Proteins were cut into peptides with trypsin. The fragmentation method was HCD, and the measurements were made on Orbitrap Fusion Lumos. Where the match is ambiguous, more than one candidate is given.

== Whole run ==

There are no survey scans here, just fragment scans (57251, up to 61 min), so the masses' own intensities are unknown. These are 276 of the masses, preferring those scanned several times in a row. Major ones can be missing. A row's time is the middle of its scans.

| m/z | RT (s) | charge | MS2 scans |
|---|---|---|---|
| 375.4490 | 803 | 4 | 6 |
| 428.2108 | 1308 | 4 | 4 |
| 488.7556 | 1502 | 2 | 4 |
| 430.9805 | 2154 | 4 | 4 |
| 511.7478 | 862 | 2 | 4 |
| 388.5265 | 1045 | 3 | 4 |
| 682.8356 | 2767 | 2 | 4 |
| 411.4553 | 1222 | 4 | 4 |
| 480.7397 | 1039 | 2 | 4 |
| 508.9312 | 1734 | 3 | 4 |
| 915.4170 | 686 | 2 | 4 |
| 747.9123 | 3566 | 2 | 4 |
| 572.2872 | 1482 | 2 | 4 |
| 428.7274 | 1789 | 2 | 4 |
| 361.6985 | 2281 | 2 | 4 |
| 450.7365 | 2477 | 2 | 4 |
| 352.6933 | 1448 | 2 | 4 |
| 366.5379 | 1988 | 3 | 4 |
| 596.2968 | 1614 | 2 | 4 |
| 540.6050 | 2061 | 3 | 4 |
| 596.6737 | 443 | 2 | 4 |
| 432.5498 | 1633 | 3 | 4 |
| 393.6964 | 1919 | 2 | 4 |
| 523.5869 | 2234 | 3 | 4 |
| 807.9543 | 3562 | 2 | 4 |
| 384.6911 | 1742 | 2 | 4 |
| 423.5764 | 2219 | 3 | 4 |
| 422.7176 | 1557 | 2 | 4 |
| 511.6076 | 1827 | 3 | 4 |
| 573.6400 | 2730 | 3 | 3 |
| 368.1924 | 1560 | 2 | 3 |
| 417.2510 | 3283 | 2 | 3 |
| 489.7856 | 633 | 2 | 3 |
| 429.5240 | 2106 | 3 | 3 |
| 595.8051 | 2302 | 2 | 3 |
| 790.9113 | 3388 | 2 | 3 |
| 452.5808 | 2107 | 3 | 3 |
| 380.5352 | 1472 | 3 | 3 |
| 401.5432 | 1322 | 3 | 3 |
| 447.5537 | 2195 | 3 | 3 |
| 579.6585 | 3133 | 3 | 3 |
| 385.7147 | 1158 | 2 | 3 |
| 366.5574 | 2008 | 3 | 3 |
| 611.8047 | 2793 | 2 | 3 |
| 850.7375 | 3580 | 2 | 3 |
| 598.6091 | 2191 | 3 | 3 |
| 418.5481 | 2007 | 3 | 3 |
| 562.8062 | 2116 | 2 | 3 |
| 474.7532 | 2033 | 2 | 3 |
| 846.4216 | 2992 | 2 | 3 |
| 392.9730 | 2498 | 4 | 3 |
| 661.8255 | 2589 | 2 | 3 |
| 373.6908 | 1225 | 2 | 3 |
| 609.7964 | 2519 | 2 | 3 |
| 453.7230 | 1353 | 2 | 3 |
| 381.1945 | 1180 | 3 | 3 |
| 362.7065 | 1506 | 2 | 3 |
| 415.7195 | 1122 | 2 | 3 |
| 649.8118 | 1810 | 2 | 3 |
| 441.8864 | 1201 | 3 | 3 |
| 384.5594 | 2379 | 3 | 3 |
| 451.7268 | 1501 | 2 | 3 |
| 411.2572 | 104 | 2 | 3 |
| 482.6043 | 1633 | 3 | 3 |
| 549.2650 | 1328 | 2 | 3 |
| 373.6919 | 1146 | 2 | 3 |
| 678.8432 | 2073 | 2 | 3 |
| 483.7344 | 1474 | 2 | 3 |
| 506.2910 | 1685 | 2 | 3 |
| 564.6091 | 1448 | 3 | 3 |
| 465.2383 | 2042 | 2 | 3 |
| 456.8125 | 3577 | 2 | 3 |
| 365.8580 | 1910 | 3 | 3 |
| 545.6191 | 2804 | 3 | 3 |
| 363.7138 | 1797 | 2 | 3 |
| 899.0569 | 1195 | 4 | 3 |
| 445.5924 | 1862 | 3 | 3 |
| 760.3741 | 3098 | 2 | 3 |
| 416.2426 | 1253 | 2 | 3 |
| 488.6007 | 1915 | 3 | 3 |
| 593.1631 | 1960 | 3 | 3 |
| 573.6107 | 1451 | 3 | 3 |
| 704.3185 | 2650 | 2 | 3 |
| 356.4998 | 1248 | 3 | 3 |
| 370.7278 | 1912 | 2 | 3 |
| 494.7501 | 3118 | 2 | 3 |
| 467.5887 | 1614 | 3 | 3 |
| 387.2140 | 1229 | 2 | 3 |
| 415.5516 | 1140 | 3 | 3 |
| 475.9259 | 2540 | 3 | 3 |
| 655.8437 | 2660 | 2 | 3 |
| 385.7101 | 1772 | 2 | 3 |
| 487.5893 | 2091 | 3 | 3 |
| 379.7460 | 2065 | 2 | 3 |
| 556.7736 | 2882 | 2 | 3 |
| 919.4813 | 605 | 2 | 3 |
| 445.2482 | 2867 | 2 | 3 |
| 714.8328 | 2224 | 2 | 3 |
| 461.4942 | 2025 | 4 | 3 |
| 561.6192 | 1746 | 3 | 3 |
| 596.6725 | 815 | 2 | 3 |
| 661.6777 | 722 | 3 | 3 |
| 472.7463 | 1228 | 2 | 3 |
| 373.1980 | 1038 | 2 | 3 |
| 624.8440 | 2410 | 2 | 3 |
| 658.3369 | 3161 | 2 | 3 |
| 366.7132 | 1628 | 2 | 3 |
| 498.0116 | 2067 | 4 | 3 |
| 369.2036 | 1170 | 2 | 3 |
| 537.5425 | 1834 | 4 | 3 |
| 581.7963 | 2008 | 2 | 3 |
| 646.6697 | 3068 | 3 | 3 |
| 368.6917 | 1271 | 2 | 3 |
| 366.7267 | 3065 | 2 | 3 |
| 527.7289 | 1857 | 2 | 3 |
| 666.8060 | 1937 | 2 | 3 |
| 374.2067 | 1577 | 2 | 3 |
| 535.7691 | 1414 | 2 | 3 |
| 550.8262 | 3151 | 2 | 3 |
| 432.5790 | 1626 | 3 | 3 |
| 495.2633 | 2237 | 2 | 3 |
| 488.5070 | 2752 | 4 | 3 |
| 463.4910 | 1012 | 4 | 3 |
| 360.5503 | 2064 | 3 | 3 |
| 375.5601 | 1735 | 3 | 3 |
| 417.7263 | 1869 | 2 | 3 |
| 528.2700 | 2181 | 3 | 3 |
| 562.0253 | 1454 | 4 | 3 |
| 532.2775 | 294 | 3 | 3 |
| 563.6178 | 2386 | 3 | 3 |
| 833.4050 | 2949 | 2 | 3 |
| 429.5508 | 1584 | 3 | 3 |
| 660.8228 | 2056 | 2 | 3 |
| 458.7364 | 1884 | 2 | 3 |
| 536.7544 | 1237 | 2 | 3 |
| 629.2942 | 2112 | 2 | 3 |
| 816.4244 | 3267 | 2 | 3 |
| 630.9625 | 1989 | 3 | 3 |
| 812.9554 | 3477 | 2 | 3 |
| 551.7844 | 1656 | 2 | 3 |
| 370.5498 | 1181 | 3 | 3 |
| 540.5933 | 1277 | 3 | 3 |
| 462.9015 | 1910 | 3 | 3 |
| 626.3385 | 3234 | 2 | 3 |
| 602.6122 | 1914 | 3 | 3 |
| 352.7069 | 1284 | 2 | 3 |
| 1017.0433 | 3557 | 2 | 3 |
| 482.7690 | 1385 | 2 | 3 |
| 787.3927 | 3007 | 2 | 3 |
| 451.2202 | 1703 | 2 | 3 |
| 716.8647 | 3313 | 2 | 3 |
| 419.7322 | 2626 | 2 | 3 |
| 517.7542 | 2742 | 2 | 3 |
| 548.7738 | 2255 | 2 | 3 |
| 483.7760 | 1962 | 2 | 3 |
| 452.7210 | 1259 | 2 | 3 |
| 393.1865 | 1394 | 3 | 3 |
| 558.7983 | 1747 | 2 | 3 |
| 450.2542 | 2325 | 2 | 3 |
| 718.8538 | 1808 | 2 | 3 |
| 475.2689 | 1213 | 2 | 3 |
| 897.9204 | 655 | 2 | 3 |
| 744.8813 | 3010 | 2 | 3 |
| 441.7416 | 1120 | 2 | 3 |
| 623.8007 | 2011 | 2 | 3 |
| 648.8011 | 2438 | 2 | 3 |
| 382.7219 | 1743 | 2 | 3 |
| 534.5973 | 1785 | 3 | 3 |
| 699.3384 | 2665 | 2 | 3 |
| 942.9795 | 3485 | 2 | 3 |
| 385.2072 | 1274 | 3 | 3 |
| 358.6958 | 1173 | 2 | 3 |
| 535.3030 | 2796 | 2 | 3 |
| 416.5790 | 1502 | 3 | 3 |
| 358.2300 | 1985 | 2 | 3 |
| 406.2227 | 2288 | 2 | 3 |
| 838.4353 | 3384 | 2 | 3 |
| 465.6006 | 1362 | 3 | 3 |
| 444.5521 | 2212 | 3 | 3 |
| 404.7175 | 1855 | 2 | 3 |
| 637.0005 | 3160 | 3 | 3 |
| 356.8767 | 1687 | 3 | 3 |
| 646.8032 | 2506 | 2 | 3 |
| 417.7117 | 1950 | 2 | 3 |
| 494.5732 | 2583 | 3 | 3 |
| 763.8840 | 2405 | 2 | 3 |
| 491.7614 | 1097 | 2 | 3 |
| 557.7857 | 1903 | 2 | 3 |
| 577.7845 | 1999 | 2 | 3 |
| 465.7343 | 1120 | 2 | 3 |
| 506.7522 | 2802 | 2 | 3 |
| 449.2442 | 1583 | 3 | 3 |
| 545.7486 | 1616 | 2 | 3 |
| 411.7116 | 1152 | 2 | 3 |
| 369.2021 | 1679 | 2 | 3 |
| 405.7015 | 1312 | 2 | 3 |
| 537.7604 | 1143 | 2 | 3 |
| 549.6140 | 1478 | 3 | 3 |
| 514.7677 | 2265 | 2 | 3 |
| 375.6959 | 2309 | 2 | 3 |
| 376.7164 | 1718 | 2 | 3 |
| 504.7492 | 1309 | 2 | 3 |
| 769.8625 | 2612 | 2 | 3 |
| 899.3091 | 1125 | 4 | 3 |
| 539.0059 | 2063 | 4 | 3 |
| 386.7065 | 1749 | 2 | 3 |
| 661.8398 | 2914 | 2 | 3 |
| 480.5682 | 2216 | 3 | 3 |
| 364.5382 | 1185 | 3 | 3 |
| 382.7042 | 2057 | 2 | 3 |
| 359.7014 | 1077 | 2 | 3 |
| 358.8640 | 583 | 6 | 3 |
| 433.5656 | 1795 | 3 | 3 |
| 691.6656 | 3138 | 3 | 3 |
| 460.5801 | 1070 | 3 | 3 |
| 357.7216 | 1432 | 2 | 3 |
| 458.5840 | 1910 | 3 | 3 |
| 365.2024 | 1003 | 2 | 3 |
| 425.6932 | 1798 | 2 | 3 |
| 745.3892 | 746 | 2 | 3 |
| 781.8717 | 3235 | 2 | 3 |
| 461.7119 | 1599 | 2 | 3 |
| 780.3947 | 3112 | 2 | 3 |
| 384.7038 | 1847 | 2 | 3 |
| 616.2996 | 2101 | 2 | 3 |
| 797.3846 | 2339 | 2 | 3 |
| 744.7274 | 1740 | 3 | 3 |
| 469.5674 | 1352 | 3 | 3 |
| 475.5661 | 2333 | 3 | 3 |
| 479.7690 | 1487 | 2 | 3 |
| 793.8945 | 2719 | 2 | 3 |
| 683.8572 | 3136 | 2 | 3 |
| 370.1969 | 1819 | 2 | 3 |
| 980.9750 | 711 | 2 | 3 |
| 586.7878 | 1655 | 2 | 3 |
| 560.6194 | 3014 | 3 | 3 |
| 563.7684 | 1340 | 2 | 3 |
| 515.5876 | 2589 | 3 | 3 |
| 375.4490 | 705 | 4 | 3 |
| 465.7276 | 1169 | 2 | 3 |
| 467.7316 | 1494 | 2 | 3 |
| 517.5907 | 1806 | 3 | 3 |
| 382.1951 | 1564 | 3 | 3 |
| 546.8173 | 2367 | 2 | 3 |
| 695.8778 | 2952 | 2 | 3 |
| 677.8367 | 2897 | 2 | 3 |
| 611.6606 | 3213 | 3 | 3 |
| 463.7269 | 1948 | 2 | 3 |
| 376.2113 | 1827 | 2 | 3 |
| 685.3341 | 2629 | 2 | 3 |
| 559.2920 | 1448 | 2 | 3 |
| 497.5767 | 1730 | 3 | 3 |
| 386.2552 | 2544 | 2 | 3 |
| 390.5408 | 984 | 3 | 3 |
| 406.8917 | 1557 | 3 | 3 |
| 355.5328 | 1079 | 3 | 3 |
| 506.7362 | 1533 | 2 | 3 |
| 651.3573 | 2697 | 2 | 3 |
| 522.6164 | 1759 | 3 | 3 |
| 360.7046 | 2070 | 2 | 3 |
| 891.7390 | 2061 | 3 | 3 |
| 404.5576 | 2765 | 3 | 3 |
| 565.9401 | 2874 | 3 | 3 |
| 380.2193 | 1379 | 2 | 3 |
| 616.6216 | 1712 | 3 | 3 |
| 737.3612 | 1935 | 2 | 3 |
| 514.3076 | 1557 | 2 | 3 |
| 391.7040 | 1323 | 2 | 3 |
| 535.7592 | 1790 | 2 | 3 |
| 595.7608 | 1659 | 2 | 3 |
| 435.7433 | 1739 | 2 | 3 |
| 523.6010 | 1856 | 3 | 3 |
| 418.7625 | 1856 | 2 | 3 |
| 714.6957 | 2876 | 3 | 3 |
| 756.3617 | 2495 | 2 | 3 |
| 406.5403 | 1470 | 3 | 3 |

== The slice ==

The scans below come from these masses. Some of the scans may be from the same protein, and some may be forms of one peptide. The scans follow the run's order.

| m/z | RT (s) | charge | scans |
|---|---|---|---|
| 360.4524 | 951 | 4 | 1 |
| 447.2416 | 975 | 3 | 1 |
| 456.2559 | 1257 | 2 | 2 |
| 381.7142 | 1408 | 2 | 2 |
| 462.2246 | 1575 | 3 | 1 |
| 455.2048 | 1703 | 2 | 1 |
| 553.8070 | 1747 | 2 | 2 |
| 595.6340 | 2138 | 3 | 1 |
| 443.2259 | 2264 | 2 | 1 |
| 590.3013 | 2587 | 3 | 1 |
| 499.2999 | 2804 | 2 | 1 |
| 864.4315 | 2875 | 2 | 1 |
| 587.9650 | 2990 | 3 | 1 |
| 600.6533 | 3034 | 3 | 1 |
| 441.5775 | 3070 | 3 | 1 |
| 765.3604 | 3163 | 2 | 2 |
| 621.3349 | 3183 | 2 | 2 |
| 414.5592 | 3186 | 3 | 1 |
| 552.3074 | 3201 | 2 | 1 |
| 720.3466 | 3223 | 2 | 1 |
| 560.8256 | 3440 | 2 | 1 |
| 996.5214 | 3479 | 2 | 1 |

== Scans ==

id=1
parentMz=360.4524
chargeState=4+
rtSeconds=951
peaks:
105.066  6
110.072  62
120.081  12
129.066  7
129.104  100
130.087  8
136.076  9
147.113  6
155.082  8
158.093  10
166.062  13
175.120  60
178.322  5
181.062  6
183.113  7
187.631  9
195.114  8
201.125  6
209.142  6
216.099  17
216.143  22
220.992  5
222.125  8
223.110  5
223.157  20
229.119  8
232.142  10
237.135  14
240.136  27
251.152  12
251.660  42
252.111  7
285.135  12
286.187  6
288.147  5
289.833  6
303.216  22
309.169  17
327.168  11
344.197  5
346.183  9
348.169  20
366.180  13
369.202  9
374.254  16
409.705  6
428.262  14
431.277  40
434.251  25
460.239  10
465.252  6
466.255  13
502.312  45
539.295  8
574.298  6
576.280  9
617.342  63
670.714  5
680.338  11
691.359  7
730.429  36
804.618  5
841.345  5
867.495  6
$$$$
Hits: {"EKSQVHLDAGAKR": "high, 99%"}
Matched peaks:
110.072 → Imm-H
129.066 → AG internal
158.093 → y1-NH3
175.120 → y1
187.631 → y3++
201.125 → LD-CO internal
209.142 → VH-CO internal
216.099 → SQ internal
216.143 → y4++
223.157 → HL-CO internal
229.119 → LD internal
237.135 → VH internal
240.136 → b2-H2O
251.152 → HL internal
251.660 → y5++
286.187 → y2-NH3
289.833 → y8+++
303.216 → y2
309.169 → y6++
327.168 → b3-H2O
344.197 → KSQ internal
346.183 → b6-H2O++
366.180 → HLD internal
374.254 → y3
431.277 → y4
434.251 → y8++
460.239 → b8-H2O++
465.252 → VHLD internal
502.312 → y5
539.295 → y10-NH3++
617.342 → y6
691.359 → b6-H2O
730.429 → y7
867.495 → y8

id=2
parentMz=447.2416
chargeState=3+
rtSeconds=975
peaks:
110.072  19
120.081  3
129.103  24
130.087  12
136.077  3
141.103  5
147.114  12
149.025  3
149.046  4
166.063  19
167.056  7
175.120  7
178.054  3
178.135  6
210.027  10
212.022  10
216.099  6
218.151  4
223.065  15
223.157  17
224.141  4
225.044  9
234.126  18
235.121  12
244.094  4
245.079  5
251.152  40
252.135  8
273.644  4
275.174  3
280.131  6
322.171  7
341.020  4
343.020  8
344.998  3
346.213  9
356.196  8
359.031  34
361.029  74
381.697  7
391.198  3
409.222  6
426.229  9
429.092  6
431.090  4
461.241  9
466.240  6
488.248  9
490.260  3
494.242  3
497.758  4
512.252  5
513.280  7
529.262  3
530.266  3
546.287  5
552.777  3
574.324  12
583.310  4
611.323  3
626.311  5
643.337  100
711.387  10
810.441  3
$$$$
Hits: {"EK[Carbamidomethyl]SQVHLDAGAK": "very low, 35%", "E[Carbamidomethyl]KSQVHLDAGAK": "very low, 20%", "[Carbamidomethyl]-EKSQVHLDAGAK": "very low, 15%"}
Matched peaks (top candidate):
110.072 → Imm-H
129.103 → y1-H2O
130.087 → y1-NH3
147.114 → y1
218.151 → y2
275.174 → y3
346.213 → y4
356.196 → y7++
461.241 → y5
497.758 → b8++
512.252 → b4-H2O
513.280 → y10++
530.266 → b4
552.777 → b10-H2O++
574.324 → y6
611.323 → b5-H2O
711.387 → y7
810.441 → y8

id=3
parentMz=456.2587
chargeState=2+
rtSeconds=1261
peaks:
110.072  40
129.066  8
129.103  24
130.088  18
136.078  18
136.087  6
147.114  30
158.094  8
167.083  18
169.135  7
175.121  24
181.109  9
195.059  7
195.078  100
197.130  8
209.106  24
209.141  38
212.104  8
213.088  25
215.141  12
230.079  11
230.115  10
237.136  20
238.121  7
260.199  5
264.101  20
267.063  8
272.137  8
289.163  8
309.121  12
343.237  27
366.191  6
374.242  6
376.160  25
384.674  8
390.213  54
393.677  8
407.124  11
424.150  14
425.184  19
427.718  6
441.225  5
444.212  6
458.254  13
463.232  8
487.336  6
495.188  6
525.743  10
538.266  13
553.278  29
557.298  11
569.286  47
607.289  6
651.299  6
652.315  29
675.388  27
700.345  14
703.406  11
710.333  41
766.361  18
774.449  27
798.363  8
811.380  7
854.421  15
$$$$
Hits: {"HATDLNIK": "fairly high, 90%"}
Matched peaks:
110.072 → Imm-H
129.103 → y1-H2O
130.088 → y1-NH3
147.114 → y1
181.109 → a2
209.106 → b2
260.199 → y2
374.242 → y3
425.184 → b4
444.212 → TDLN internal
487.336 → y4
538.266 → b5
652.315 → b6
703.406 → y6
774.449 → y7

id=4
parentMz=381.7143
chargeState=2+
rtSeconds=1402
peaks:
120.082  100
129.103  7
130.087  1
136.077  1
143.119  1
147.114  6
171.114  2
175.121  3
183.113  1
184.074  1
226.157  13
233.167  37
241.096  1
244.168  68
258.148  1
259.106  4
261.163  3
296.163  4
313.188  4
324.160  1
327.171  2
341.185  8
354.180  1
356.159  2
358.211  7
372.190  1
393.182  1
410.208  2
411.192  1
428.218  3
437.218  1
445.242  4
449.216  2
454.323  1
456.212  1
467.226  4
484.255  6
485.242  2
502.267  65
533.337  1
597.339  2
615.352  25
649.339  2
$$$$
Hits: {"FLGSNPK": "high, 99%"}
Matched peaks:
120.082 → Imm-F
129.103 → y1-H2O
130.087 → y1-NH3
143.119 → LG-CO internal
147.114 → y1
171.114 → LG internal
226.157 → y2-H2O
233.167 → a2
241.096 → GSN-H2O internal
244.168 → y2
258.148 → LGS internal
259.106 → GSN internal
261.163 → b2
341.185 → y3-NH3
356.159 → GSNP internal
358.211 → y3
372.190 → LGSN internal
428.218 → y4-NH3
445.242 → y4
484.255 → y5-H2O
485.242 → y5-NH3
502.267 → y5
597.339 → y6-H2O
615.352 → y6

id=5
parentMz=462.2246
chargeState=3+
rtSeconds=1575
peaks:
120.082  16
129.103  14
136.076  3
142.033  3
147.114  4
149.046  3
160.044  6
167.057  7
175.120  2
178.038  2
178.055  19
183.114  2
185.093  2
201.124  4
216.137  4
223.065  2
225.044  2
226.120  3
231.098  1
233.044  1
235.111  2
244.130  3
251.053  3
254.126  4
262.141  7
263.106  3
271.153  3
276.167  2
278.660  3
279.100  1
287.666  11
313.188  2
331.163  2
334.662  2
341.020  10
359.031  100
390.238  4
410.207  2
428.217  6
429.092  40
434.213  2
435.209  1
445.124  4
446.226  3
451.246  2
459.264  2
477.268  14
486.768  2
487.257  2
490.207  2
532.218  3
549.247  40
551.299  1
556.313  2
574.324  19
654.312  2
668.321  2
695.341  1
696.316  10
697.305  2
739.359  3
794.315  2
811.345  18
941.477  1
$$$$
Hits: {"NRYDFDPSKDK": "high, 99%"}
Matched peaks:
120.082 → Imm-F
129.103 → y1-H2O
136.076 → Imm-Y
147.114 → y1
244.130 → y2-H2O
254.126 → b2-NH3
262.141 → y2
271.153 → b2
278.660 → y5-H2O++
287.666 → y5++
313.188 → PSK internal
331.163 → SKD internal
390.238 → y3
428.217 → DPSK internal
434.213 → b3
459.264 → y4-H2O
477.268 → y4
532.218 → b4-NH3
549.247 → b4
556.313 → y5-H2O
574.324 → y5
668.321 → a5
696.316 → b5
794.315 → b6-NH3
811.345 → b6

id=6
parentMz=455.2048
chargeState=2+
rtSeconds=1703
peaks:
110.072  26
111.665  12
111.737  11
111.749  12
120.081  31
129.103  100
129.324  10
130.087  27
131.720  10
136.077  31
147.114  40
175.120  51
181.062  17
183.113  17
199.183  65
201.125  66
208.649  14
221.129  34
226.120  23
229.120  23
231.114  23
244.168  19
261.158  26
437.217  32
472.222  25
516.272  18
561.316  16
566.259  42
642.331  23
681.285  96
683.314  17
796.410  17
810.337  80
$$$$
Hits: {"VEDEFDR": "high, 99%"}
Matched peaks:
120.081 → Imm-F
175.120 → y1
201.125 → a2
229.120 → b2
437.217 → y3
566.259 → y4
681.285 → y5
810.337 → y6

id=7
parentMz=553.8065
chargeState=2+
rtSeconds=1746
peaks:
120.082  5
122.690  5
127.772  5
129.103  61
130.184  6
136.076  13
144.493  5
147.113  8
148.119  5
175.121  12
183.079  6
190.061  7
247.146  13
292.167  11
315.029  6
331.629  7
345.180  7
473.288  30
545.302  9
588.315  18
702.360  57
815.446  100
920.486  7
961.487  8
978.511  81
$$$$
Hits: {"KYINDLANR": "high, 99%"}
Matched peaks:
136.076 → Imm-Y
175.121 → y1
292.167 → b2
473.288 → y4
588.315 → y5
702.360 → y6
815.446 → y7
961.487 → y8-NH3
978.511 → y8

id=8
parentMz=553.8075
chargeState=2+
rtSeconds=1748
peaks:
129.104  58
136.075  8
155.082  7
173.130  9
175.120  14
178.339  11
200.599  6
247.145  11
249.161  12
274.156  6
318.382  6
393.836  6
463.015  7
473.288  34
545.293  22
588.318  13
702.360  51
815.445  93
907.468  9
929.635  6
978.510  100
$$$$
Same precursor as scan 7 and at about the same time. The peaks in common include that scan's y1, y4, y5, y6, y7 and y8.
Hits: {"KYINDLANR": "high, 99%"}
Matched peaks:
136.075 → Imm-Y
175.120 → y1
274.156 → b2-H2O
473.288 → y4
545.293 → precursor-NH3++
588.318 → y5
702.360 → y6
815.445 → y7
978.510 → y8

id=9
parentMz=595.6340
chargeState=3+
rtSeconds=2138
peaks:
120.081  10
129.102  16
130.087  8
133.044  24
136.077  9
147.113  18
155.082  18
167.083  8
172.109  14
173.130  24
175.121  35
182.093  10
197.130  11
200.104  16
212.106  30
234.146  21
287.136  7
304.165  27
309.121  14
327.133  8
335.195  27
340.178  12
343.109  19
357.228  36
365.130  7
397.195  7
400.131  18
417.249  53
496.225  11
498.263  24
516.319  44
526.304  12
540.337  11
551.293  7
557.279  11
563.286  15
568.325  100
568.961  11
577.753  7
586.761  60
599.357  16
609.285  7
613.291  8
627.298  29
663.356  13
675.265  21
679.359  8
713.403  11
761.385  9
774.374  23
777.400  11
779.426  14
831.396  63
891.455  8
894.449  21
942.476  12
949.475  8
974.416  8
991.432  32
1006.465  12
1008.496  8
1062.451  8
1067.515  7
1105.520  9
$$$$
Hits: {"SLRPNPNDNNM[Oxidation]VIER": "high, 99%"}
Matched peaks:
173.130 → a2
175.121 → y1
287.136 → y2-NH3
304.165 → y2
327.133 → PND internal
357.228 → b3
417.249 → y3
516.319 → y4
568.325 → b5
599.357 → y5-CH4SO
609.285 → y10++
663.356 → y5
713.403 → y6-CH4SO
777.400 → y6
779.426 → b7
894.449 → b8
942.476 → y8-CH4SO
1006.465 → y8
1008.496 → b9
1105.520 → b10-NH3

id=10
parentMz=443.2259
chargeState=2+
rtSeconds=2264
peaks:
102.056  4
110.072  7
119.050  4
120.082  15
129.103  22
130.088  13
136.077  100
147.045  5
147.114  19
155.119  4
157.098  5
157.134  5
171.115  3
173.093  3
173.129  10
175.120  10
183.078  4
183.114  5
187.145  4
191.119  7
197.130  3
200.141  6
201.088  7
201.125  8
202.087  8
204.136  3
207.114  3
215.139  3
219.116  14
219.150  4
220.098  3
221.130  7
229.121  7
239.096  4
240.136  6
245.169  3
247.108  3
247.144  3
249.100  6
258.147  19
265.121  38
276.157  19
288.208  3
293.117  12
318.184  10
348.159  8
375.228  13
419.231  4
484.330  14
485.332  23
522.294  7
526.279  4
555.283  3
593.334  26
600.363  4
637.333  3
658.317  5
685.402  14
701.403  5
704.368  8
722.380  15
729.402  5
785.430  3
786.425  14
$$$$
Hits: {"YEAFVEK": "high, 99%"}
Matched peaks:
102.056 → Imm-E
120.082 → Imm-F
129.103 → y1-H2O
130.088 → y1-NH3
136.077 → Imm-Y
147.114 → y1
173.093 → EA-CO internal
183.078 → EA-H2O internal
191.119 → AF-CO internal
201.088 → EA internal
201.125 → VE-CO internal
219.116 → AF internal
219.150 → FV-CO internal
229.121 → VE internal
247.144 → FV internal
258.147 → y2-H2O
265.121 → a2
276.157 → y2
293.117 → b2
318.184 → AFV internal
348.159 → EAF internal
375.228 → y3
522.294 → y4
593.334 → y5
704.368 → y6-H2O
722.380 → y6

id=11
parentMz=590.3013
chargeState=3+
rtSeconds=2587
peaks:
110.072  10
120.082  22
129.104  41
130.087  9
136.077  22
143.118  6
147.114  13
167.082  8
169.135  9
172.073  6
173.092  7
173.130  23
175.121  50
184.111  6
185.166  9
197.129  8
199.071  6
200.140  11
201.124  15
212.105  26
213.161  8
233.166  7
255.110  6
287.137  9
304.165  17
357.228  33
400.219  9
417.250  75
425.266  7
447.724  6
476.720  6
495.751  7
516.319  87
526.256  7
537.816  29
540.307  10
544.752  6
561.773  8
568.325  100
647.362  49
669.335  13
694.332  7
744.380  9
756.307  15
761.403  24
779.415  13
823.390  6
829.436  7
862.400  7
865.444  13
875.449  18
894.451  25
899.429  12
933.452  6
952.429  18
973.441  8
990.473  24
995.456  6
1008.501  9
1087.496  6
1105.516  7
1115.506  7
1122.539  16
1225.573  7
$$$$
Against scan 9, this peptide measures about 16.00 Da lighter. The peaks in common include that scan's b3, b5, b8, b9, y1, y2, y3 and y4. Moved by the same mass: scan 9's y5 to 647.362, y6 to 761.403, y8 to 990.473.
Hits: {"SLRPNPNDNNMVIER": "high, 99%"}
Matched peaks:
173.130 → a2
175.121 → y1
184.111 → PN-CO internal
185.166 → VI-CO internal
201.124 → b2
212.105 → PN internal
213.161 → VI internal
287.137 → y2-NH3
304.165 → y2
357.228 → b3
400.219 → y3-NH3
417.250 → y3
495.751 → b9-H2O++
516.319 → y4
561.773 → b10++
568.325 → b5
647.362 → y5
744.380 → y6-NH3
761.403 → y6
875.449 → y7
894.451 → b8
973.441 → y8-NH3
990.473 → y8
1008.501 → b9
1087.496 → y9-NH3
1105.516 → b10-NH3
1122.539 → b10

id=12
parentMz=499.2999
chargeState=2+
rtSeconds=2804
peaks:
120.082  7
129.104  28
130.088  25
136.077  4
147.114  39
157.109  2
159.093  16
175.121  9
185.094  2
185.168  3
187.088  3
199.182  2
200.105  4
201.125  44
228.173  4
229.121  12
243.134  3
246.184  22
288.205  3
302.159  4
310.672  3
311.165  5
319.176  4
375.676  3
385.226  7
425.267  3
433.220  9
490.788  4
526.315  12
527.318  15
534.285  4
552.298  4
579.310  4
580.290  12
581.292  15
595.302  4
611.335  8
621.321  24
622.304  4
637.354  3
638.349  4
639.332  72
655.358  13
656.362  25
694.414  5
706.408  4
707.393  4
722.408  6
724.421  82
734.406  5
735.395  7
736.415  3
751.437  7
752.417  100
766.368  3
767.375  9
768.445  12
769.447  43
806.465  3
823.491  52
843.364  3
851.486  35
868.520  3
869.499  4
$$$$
Hits: {"RFFTSIVK": "high, 99%"}
Matched peaks:
120.082 → Imm-F
129.104 → y1-H2O
130.088 → y1-NH3
147.114 → y1
201.125 → SI internal
228.173 → y2-H2O
246.184 → y2
311.165 → b5-H2O++
490.788 → precursor-NH3++
534.285 → b4-H2O
552.298 → b4
611.335 → a5
621.321 → b5-H2O
622.304 → b5-NH3
639.332 → b5
694.414 → y6
724.421 → a6
734.406 → b6-H2O
735.395 → b6-NH3
752.417 → b6
823.491 → a7
851.486 → b7

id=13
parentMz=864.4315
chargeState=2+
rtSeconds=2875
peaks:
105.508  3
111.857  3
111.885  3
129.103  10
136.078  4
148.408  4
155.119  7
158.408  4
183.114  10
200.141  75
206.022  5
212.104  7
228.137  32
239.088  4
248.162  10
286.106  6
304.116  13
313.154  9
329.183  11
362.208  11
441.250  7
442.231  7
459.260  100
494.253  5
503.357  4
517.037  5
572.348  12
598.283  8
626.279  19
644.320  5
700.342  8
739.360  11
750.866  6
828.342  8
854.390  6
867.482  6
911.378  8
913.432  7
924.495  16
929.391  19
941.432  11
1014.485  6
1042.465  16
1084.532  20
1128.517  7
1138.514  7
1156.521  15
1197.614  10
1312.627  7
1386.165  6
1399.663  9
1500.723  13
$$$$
Hits: {"NITSDLC[Carbamidomethyl]GGTHIPNTK": "high, 99%"}
Matched peaks:
129.103 → y1-H2O
200.141 → a2
212.104 → PN internal
228.137 → b2
248.162 → y2
286.106 → TSD-H2O internal
304.116 → TSD internal
313.154 → PNT internal
329.183 → b3
362.208 → y3
441.250 → y4-H2O
442.231 → y4-NH3
459.260 → y4
572.348 → y5
644.320 → b6
700.342 → y13++
750.866 → y14++
867.482 → y8
924.495 → y9
1084.532 → y10
1128.517 → a11
1138.514 → b11-H2O
1156.521 → b11
1197.614 → y11
1312.627 → y12
1399.663 → y13
1500.723 → y14

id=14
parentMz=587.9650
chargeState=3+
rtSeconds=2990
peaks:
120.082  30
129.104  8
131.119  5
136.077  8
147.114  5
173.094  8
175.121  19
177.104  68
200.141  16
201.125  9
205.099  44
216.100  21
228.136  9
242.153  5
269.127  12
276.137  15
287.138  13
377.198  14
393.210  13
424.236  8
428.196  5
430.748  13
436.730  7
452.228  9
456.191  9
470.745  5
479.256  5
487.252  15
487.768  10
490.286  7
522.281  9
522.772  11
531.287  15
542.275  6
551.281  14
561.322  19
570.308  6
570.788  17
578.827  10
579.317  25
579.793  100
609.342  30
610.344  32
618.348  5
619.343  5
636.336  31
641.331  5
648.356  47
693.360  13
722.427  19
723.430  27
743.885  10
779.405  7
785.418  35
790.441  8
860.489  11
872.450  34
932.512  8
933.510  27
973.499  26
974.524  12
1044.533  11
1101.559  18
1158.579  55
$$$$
Hits: {"GFATNIGGATSHSAIMAR": "high, 99%"}
Matched peaks:
120.082 → Imm-F
173.094 → AT internal
175.121 → y1
177.104 → a2
200.141 → NI-CO internal
205.099 → b2
216.100 → TN internal
228.136 → NI internal
269.127 → ATN-H2O internal
276.137 → b3
287.138 → ATN internal
377.198 → y3
393.210 → y7++
436.730 → y8++
487.252 → y9++
490.286 → y4
522.772 → y10++
542.275 → y11-H2O++
551.281 → y11++
561.322 → y5
570.788 → y12-H2O++
579.793 → y12++
636.336 → y13++
648.356 → y6
693.360 → y14++
743.885 → y15++
779.405 → y16++
785.418 → y7
872.450 → y8
973.499 → y9
1044.533 → y10
1101.559 → y11
1158.579 → y12

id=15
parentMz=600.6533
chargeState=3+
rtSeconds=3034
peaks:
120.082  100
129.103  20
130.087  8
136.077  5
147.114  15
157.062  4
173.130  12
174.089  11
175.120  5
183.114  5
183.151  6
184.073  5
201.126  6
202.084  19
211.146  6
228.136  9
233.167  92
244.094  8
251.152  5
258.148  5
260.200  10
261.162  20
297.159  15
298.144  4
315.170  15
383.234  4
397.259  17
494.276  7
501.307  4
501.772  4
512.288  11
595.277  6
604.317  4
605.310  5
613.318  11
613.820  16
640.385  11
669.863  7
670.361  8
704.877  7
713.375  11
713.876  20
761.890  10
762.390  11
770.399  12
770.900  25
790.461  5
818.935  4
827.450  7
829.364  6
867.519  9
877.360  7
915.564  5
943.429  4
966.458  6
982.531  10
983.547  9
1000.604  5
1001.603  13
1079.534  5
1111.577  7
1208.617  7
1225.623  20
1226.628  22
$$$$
Hits: {"FLNSINEDNIKDHIK": "high, 99%"}
Matched peaks:
120.082 → Imm-F
129.103 → y1-H2O
130.087 → y1-NH3
147.114 → y1
173.130 → SI-CO internal
174.089 → NS-CO internal
183.114 → SI-H2O internal
184.073 → NS-H2O internal
201.126 → SI internal
202.084 → NS internal
228.136 → LN internal
233.167 → a2
244.094 → NE internal
251.152 → HI internal
260.200 → y2
261.162 → b2
297.159 → LNS-H2O internal
315.170 → LNS internal
397.259 → y3
494.276 → y4-H2O
512.288 → y4
604.317 → y10-H2O++
613.318 → y10++
613.820 → y10++ isotope
640.385 → y5
669.863 → y11++
670.361 → y11++ isotope
713.375 → y12++
761.890 → y13-NH3++
762.390 → y13-NH3++ isotope
770.399 → y13++
867.519 → y7
982.531 → y8
1111.577 → y9
1208.617 → y10-NH3
1225.623 → y10
1226.628 → y10 isotope

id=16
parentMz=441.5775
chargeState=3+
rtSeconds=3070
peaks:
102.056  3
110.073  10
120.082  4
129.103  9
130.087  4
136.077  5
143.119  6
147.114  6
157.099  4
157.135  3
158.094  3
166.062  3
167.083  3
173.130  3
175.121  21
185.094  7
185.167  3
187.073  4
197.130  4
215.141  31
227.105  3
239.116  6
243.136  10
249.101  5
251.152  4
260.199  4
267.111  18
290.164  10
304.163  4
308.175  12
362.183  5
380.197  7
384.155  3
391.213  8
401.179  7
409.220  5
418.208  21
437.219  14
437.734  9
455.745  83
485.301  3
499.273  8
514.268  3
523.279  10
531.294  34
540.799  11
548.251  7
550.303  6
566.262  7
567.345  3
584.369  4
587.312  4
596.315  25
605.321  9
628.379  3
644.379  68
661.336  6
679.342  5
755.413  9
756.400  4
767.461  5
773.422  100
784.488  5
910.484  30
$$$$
Hits: {"LEGIHELINER": "high, 99%"}
Matched peaks:
102.056 → Imm-E
110.073 → Imm-H
158.094 → y1-NH3
175.121 → y1
187.073 → EG internal
215.141 → a2
239.116 → HE-CO internal
243.136 → b2
249.101 → HE-H2O internal
251.152 → IH internal
267.111 → HE internal
304.163 → y2
308.175 → GIH internal
362.183 → IHE-H2O internal
380.197 → IHE internal
401.179 → y3-NH3
418.208 → y3
437.219 → EGIH internal
455.745 → y7++
514.268 → y4-NH3
531.294 → y4
540.799 → y9++
550.303 → b5
596.315 → y10-H2O++
605.321 → y10++
644.379 → y5
661.336 → b6-H2O
679.342 → b6
755.413 → y6-H2O
756.400 → y6-NH3
773.422 → y6
910.484 → y7

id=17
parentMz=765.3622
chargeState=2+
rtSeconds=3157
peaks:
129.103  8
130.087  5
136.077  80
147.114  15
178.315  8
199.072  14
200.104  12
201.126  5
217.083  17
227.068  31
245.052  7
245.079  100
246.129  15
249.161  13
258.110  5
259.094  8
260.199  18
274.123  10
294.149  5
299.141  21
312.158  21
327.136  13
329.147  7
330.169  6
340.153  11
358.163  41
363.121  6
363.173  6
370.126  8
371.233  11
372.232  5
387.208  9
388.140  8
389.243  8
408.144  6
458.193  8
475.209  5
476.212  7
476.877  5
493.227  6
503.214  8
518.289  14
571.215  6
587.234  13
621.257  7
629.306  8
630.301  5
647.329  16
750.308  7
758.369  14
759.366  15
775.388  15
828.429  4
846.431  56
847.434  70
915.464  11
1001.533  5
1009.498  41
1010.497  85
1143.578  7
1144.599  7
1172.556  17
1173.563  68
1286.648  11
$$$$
Hits: {"EDIYYAQEEELK": "high, 99%"}
Matched peaks:
129.103 → y1-H2O
130.087 → y1-NH3
136.077 → Imm-Y
147.114 → y1
200.104 → AQ internal
217.083 → a2
227.068 → b2-H2O
245.079 → b2
258.110 → QE internal
259.094 → EE internal
260.199 → y2
299.141 → YY-CO internal
327.136 → YY internal
329.147 → AQE internal
330.169 → a3
340.153 → b3-H2O
358.163 → b3
363.173 → YAQ internal
370.126 → EEE-H2O internal
371.233 → y3-H2O
388.140 → EEE internal
389.243 → y3
458.193 → AQEE internal
503.214 → b4-H2O
518.289 → y4
630.301 → y5-NH3
647.329 → y5
758.369 → y6-NH3
775.388 → y6
828.429 → y7-H2O
846.431 → y7
1009.498 → y8
1172.556 → y9

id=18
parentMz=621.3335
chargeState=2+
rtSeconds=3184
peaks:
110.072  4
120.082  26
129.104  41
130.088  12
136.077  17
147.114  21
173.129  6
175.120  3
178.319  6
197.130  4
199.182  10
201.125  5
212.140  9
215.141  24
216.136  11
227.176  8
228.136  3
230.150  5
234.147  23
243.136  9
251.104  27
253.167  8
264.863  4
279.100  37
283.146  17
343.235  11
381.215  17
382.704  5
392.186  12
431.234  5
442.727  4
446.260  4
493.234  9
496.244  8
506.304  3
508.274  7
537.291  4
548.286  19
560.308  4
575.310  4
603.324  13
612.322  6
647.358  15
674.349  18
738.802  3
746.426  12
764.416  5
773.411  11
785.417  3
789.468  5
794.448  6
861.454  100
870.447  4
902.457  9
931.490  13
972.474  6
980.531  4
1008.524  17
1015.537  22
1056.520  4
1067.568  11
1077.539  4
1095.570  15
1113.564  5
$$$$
Hits: {"LRYDVVDFSK": "high, 99%"}
Matched peaks:
120.082 → Imm-F
129.104 → y1-H2O
130.088 → y1-NH3
136.077 → Imm-Y
147.114 → y1
216.136 → y2-H2O
234.147 → y2
251.104 → YD-CO internal
253.167 → b2-NH3
279.100 → YD internal
381.215 → y3
431.234 → b7++
496.244 → y4
548.286 → b4
647.358 → b5
746.426 → b6
861.454 → b7
972.474 → y8
980.531 → a8
1008.524 → b8
1077.539 → b9-H2O

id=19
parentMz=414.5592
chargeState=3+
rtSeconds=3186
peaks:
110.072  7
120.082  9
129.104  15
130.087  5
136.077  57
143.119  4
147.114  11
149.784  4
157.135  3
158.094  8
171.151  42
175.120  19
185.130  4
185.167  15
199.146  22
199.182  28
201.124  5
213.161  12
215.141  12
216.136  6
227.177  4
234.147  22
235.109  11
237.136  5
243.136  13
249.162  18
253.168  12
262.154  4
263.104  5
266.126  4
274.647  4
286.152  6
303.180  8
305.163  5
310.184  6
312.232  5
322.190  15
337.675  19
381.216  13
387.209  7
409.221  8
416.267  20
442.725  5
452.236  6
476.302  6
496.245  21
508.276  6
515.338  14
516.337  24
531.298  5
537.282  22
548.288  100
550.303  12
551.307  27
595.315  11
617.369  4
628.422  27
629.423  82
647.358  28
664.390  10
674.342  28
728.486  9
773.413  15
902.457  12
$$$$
Same neutral mass as scan 18, at another charge and at about the same time. The peaks in common include scan 18's b4, b5, y1, y2, y3 and y4.
Hits: {"LRYDVVDFSK": "high, 99%"}
Matched peaks:
120.082 → Imm-F
129.104 → y1-H2O
130.087 → y1-NH3
136.077 → Imm-Y
147.114 → y1
216.136 → y2-H2O
234.147 → y2
253.168 → b2-NH3
274.647 → b4++
381.216 → y3
496.245 → y4
548.288 → b4
595.315 → y5
647.358 → b5
Further peaks fit a co-eluting peptide: VVLVLAGR, charge 2, m/z 413.78; its peaks: y1 175.120, b2 199.146, y3 303.180, b3 312.232, y4 416.267, y5 515.338, y6 628.422

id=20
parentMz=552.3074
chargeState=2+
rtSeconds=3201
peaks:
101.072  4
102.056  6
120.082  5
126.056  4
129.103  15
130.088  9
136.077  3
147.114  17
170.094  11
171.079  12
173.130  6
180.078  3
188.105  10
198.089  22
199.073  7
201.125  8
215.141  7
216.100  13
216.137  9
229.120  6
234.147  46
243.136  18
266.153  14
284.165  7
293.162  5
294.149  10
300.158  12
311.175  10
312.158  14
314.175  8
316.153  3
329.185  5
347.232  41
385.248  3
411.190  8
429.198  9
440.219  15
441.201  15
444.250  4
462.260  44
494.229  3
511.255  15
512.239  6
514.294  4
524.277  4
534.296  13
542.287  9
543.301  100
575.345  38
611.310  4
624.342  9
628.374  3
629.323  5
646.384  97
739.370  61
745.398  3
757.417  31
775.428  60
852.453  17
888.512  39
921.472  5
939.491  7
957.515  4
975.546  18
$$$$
Hits: {"QSLEALDLSK": "high, 99%"}
Matched peaks:
101.072 → a1
102.056 → Imm-E
129.103 → y1-H2O
130.088 → y1-NH3
147.114 → y1
173.130 → SL-CO internal
188.105 → a2
198.089 → b2-H2O
199.073 → b2-NH3
201.125 → SL internal
215.141 → LE-CO internal
216.100 → b2
216.137 → y2-H2O
229.120 → LD internal
234.147 → y2
243.136 → LE internal
300.158 → ALD internal
311.175 → b3-H2O
312.158 → b3-NH3
314.175 → LEA internal
316.153 → DLS internal
329.185 → b3
347.232 → y3
440.219 → b4-H2O
441.201 → b4-NH3
444.250 → y4-H2O
462.260 → y4
511.255 → b5-H2O
512.239 → b5-NH3
543.301 → precursor-H2O++
575.345 → y5
624.342 → b6-H2O
628.374 → y6-H2O
646.384 → y6
739.370 → b7-H2O
757.417 → y7-H2O
775.428 → y7
852.453 → b8-H2O
888.512 → y8
939.491 → b9-H2O
975.546 → y9

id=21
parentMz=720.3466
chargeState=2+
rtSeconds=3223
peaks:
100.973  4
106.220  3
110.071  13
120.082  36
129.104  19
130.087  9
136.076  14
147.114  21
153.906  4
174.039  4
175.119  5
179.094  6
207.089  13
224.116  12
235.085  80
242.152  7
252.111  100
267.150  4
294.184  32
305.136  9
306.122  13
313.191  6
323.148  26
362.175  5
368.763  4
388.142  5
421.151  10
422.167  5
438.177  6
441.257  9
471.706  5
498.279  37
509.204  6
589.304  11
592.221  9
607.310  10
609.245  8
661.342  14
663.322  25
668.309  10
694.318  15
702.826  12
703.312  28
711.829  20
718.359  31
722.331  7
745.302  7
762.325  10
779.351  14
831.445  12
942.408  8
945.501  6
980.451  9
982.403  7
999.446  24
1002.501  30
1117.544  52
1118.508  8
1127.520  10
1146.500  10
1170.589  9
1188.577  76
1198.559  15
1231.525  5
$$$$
Hits: {"NHADGNLGYGFFK": "high, 99%"}
Matched peaks:
110.071 → Imm-H
120.082 → Imm-F
129.104 → y1-H2O
130.087 → y1-NH3
136.076 → Imm-Y
147.114 → y1
224.116 → a2
235.085 → b2-NH3
252.111 → b2
294.184 → y2
305.136 → b3-H2O
306.122 → b3-NH3
323.148 → b3
421.151 → b4-NH3
438.177 → b4
441.257 → y3
471.706 → b9++
498.279 → y4
592.221 → b6-NH3
609.245 → b6
661.342 → y5
663.322 → y12++
711.829 → precursor-NH3++
718.359 → y6
722.331 → b7
762.325 → b8-NH3
779.351 → b8
831.445 → y7
942.408 → b9
945.501 → y8
982.403 → b10-NH3
999.446 → b10
1002.501 → y9
1117.544 → y10
1118.508 → a11
1146.500 → b11
1170.589 → y11-H2O
1188.577 → y11

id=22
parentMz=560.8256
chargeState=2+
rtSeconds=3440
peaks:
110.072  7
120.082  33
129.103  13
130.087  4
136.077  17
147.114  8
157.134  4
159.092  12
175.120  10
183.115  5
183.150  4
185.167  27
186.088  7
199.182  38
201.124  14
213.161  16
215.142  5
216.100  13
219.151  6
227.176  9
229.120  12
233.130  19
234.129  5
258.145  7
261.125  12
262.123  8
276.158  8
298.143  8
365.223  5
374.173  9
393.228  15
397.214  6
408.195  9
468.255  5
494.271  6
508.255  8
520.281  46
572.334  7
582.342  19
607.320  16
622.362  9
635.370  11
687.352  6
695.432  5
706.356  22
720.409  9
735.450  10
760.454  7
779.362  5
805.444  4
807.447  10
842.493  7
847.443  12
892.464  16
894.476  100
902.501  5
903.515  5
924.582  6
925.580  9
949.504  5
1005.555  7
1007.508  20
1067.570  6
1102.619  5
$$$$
Hits: {"LISSLVN[Deamidated]FAR": "high, 99%"}
Matched peaks:
120.082 → Imm-F
175.120 → y1
199.182 → a2
227.176 → b2
393.228 → y3
508.255 → y4
607.320 → y5
720.409 → y6
807.447 → y7
894.476 → y8

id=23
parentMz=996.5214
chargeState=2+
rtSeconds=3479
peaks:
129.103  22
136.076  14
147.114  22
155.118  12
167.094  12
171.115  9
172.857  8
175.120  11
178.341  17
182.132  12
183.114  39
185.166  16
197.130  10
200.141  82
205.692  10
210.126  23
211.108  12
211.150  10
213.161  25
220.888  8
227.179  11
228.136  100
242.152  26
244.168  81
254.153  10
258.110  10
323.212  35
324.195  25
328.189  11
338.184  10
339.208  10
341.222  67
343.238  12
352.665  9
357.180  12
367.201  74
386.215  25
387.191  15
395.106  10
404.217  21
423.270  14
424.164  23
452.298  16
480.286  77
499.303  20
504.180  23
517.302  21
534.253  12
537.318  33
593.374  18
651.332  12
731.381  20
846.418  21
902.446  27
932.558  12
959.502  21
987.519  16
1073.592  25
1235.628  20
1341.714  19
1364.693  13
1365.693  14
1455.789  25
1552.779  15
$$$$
Hits: {"QVLVDSNYLLDMQEVPK isolated at M+1": "high, 98%"}
Matched peaks:
129.103 → y1-H2O
136.076 → Imm-Y
147.114 → y1
200.141 → a2
210.126 → b2-H2O
211.108 → b2-NH3
228.136 → b2
244.168 → y2
323.212 → b3-H2O
324.195 → b3-NH3
328.189 → LVD internal
341.222 → b3
343.238 → y3
357.180 → QEV internal
504.180 → DMQE internal
731.381 → y6
846.418 → y7
959.502 → y8

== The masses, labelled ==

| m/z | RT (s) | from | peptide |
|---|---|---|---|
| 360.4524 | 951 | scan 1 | EKSQVHLDAGAKR |
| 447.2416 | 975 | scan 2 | EK[Carbamidomethyl]SQVHLDAGAK (only a guess) |
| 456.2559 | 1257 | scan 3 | HATDLNIK |
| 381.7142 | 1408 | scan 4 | FLGSNPK |
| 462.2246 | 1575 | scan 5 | NRYDFDPSKDK |
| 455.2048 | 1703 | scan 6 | VEDEFDR |
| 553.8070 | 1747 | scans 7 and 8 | KYINDLANR |
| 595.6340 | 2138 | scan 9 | SLRPNPNDNNM[Oxidation]VIER |
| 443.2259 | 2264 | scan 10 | YEAFVEK |
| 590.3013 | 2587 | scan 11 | SLRPNPNDNNMVIER |
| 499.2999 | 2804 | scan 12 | RFFTSIVK |
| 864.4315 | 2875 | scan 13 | NITSDLC[Carbamidomethyl]GGTHIPNTK |
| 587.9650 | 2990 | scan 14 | GFATNIGGATSHSAIMAR |
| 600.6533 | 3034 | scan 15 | FLNSINEDNIKDHIK |
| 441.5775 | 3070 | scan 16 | LEGIHELINER |
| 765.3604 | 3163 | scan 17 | EDIYYAQEEELK |
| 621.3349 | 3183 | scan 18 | LRYDVVDFSK |
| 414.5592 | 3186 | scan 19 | LRYDVVDFSK |
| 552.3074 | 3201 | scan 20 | QSLEALDLSK |
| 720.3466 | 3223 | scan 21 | NHADGNLGYGFFK |
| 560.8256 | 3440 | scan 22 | LISSLVN[Deamidated]FAR |
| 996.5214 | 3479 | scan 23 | QVLVDSNYLLDMQEVPK isolated at M+1 |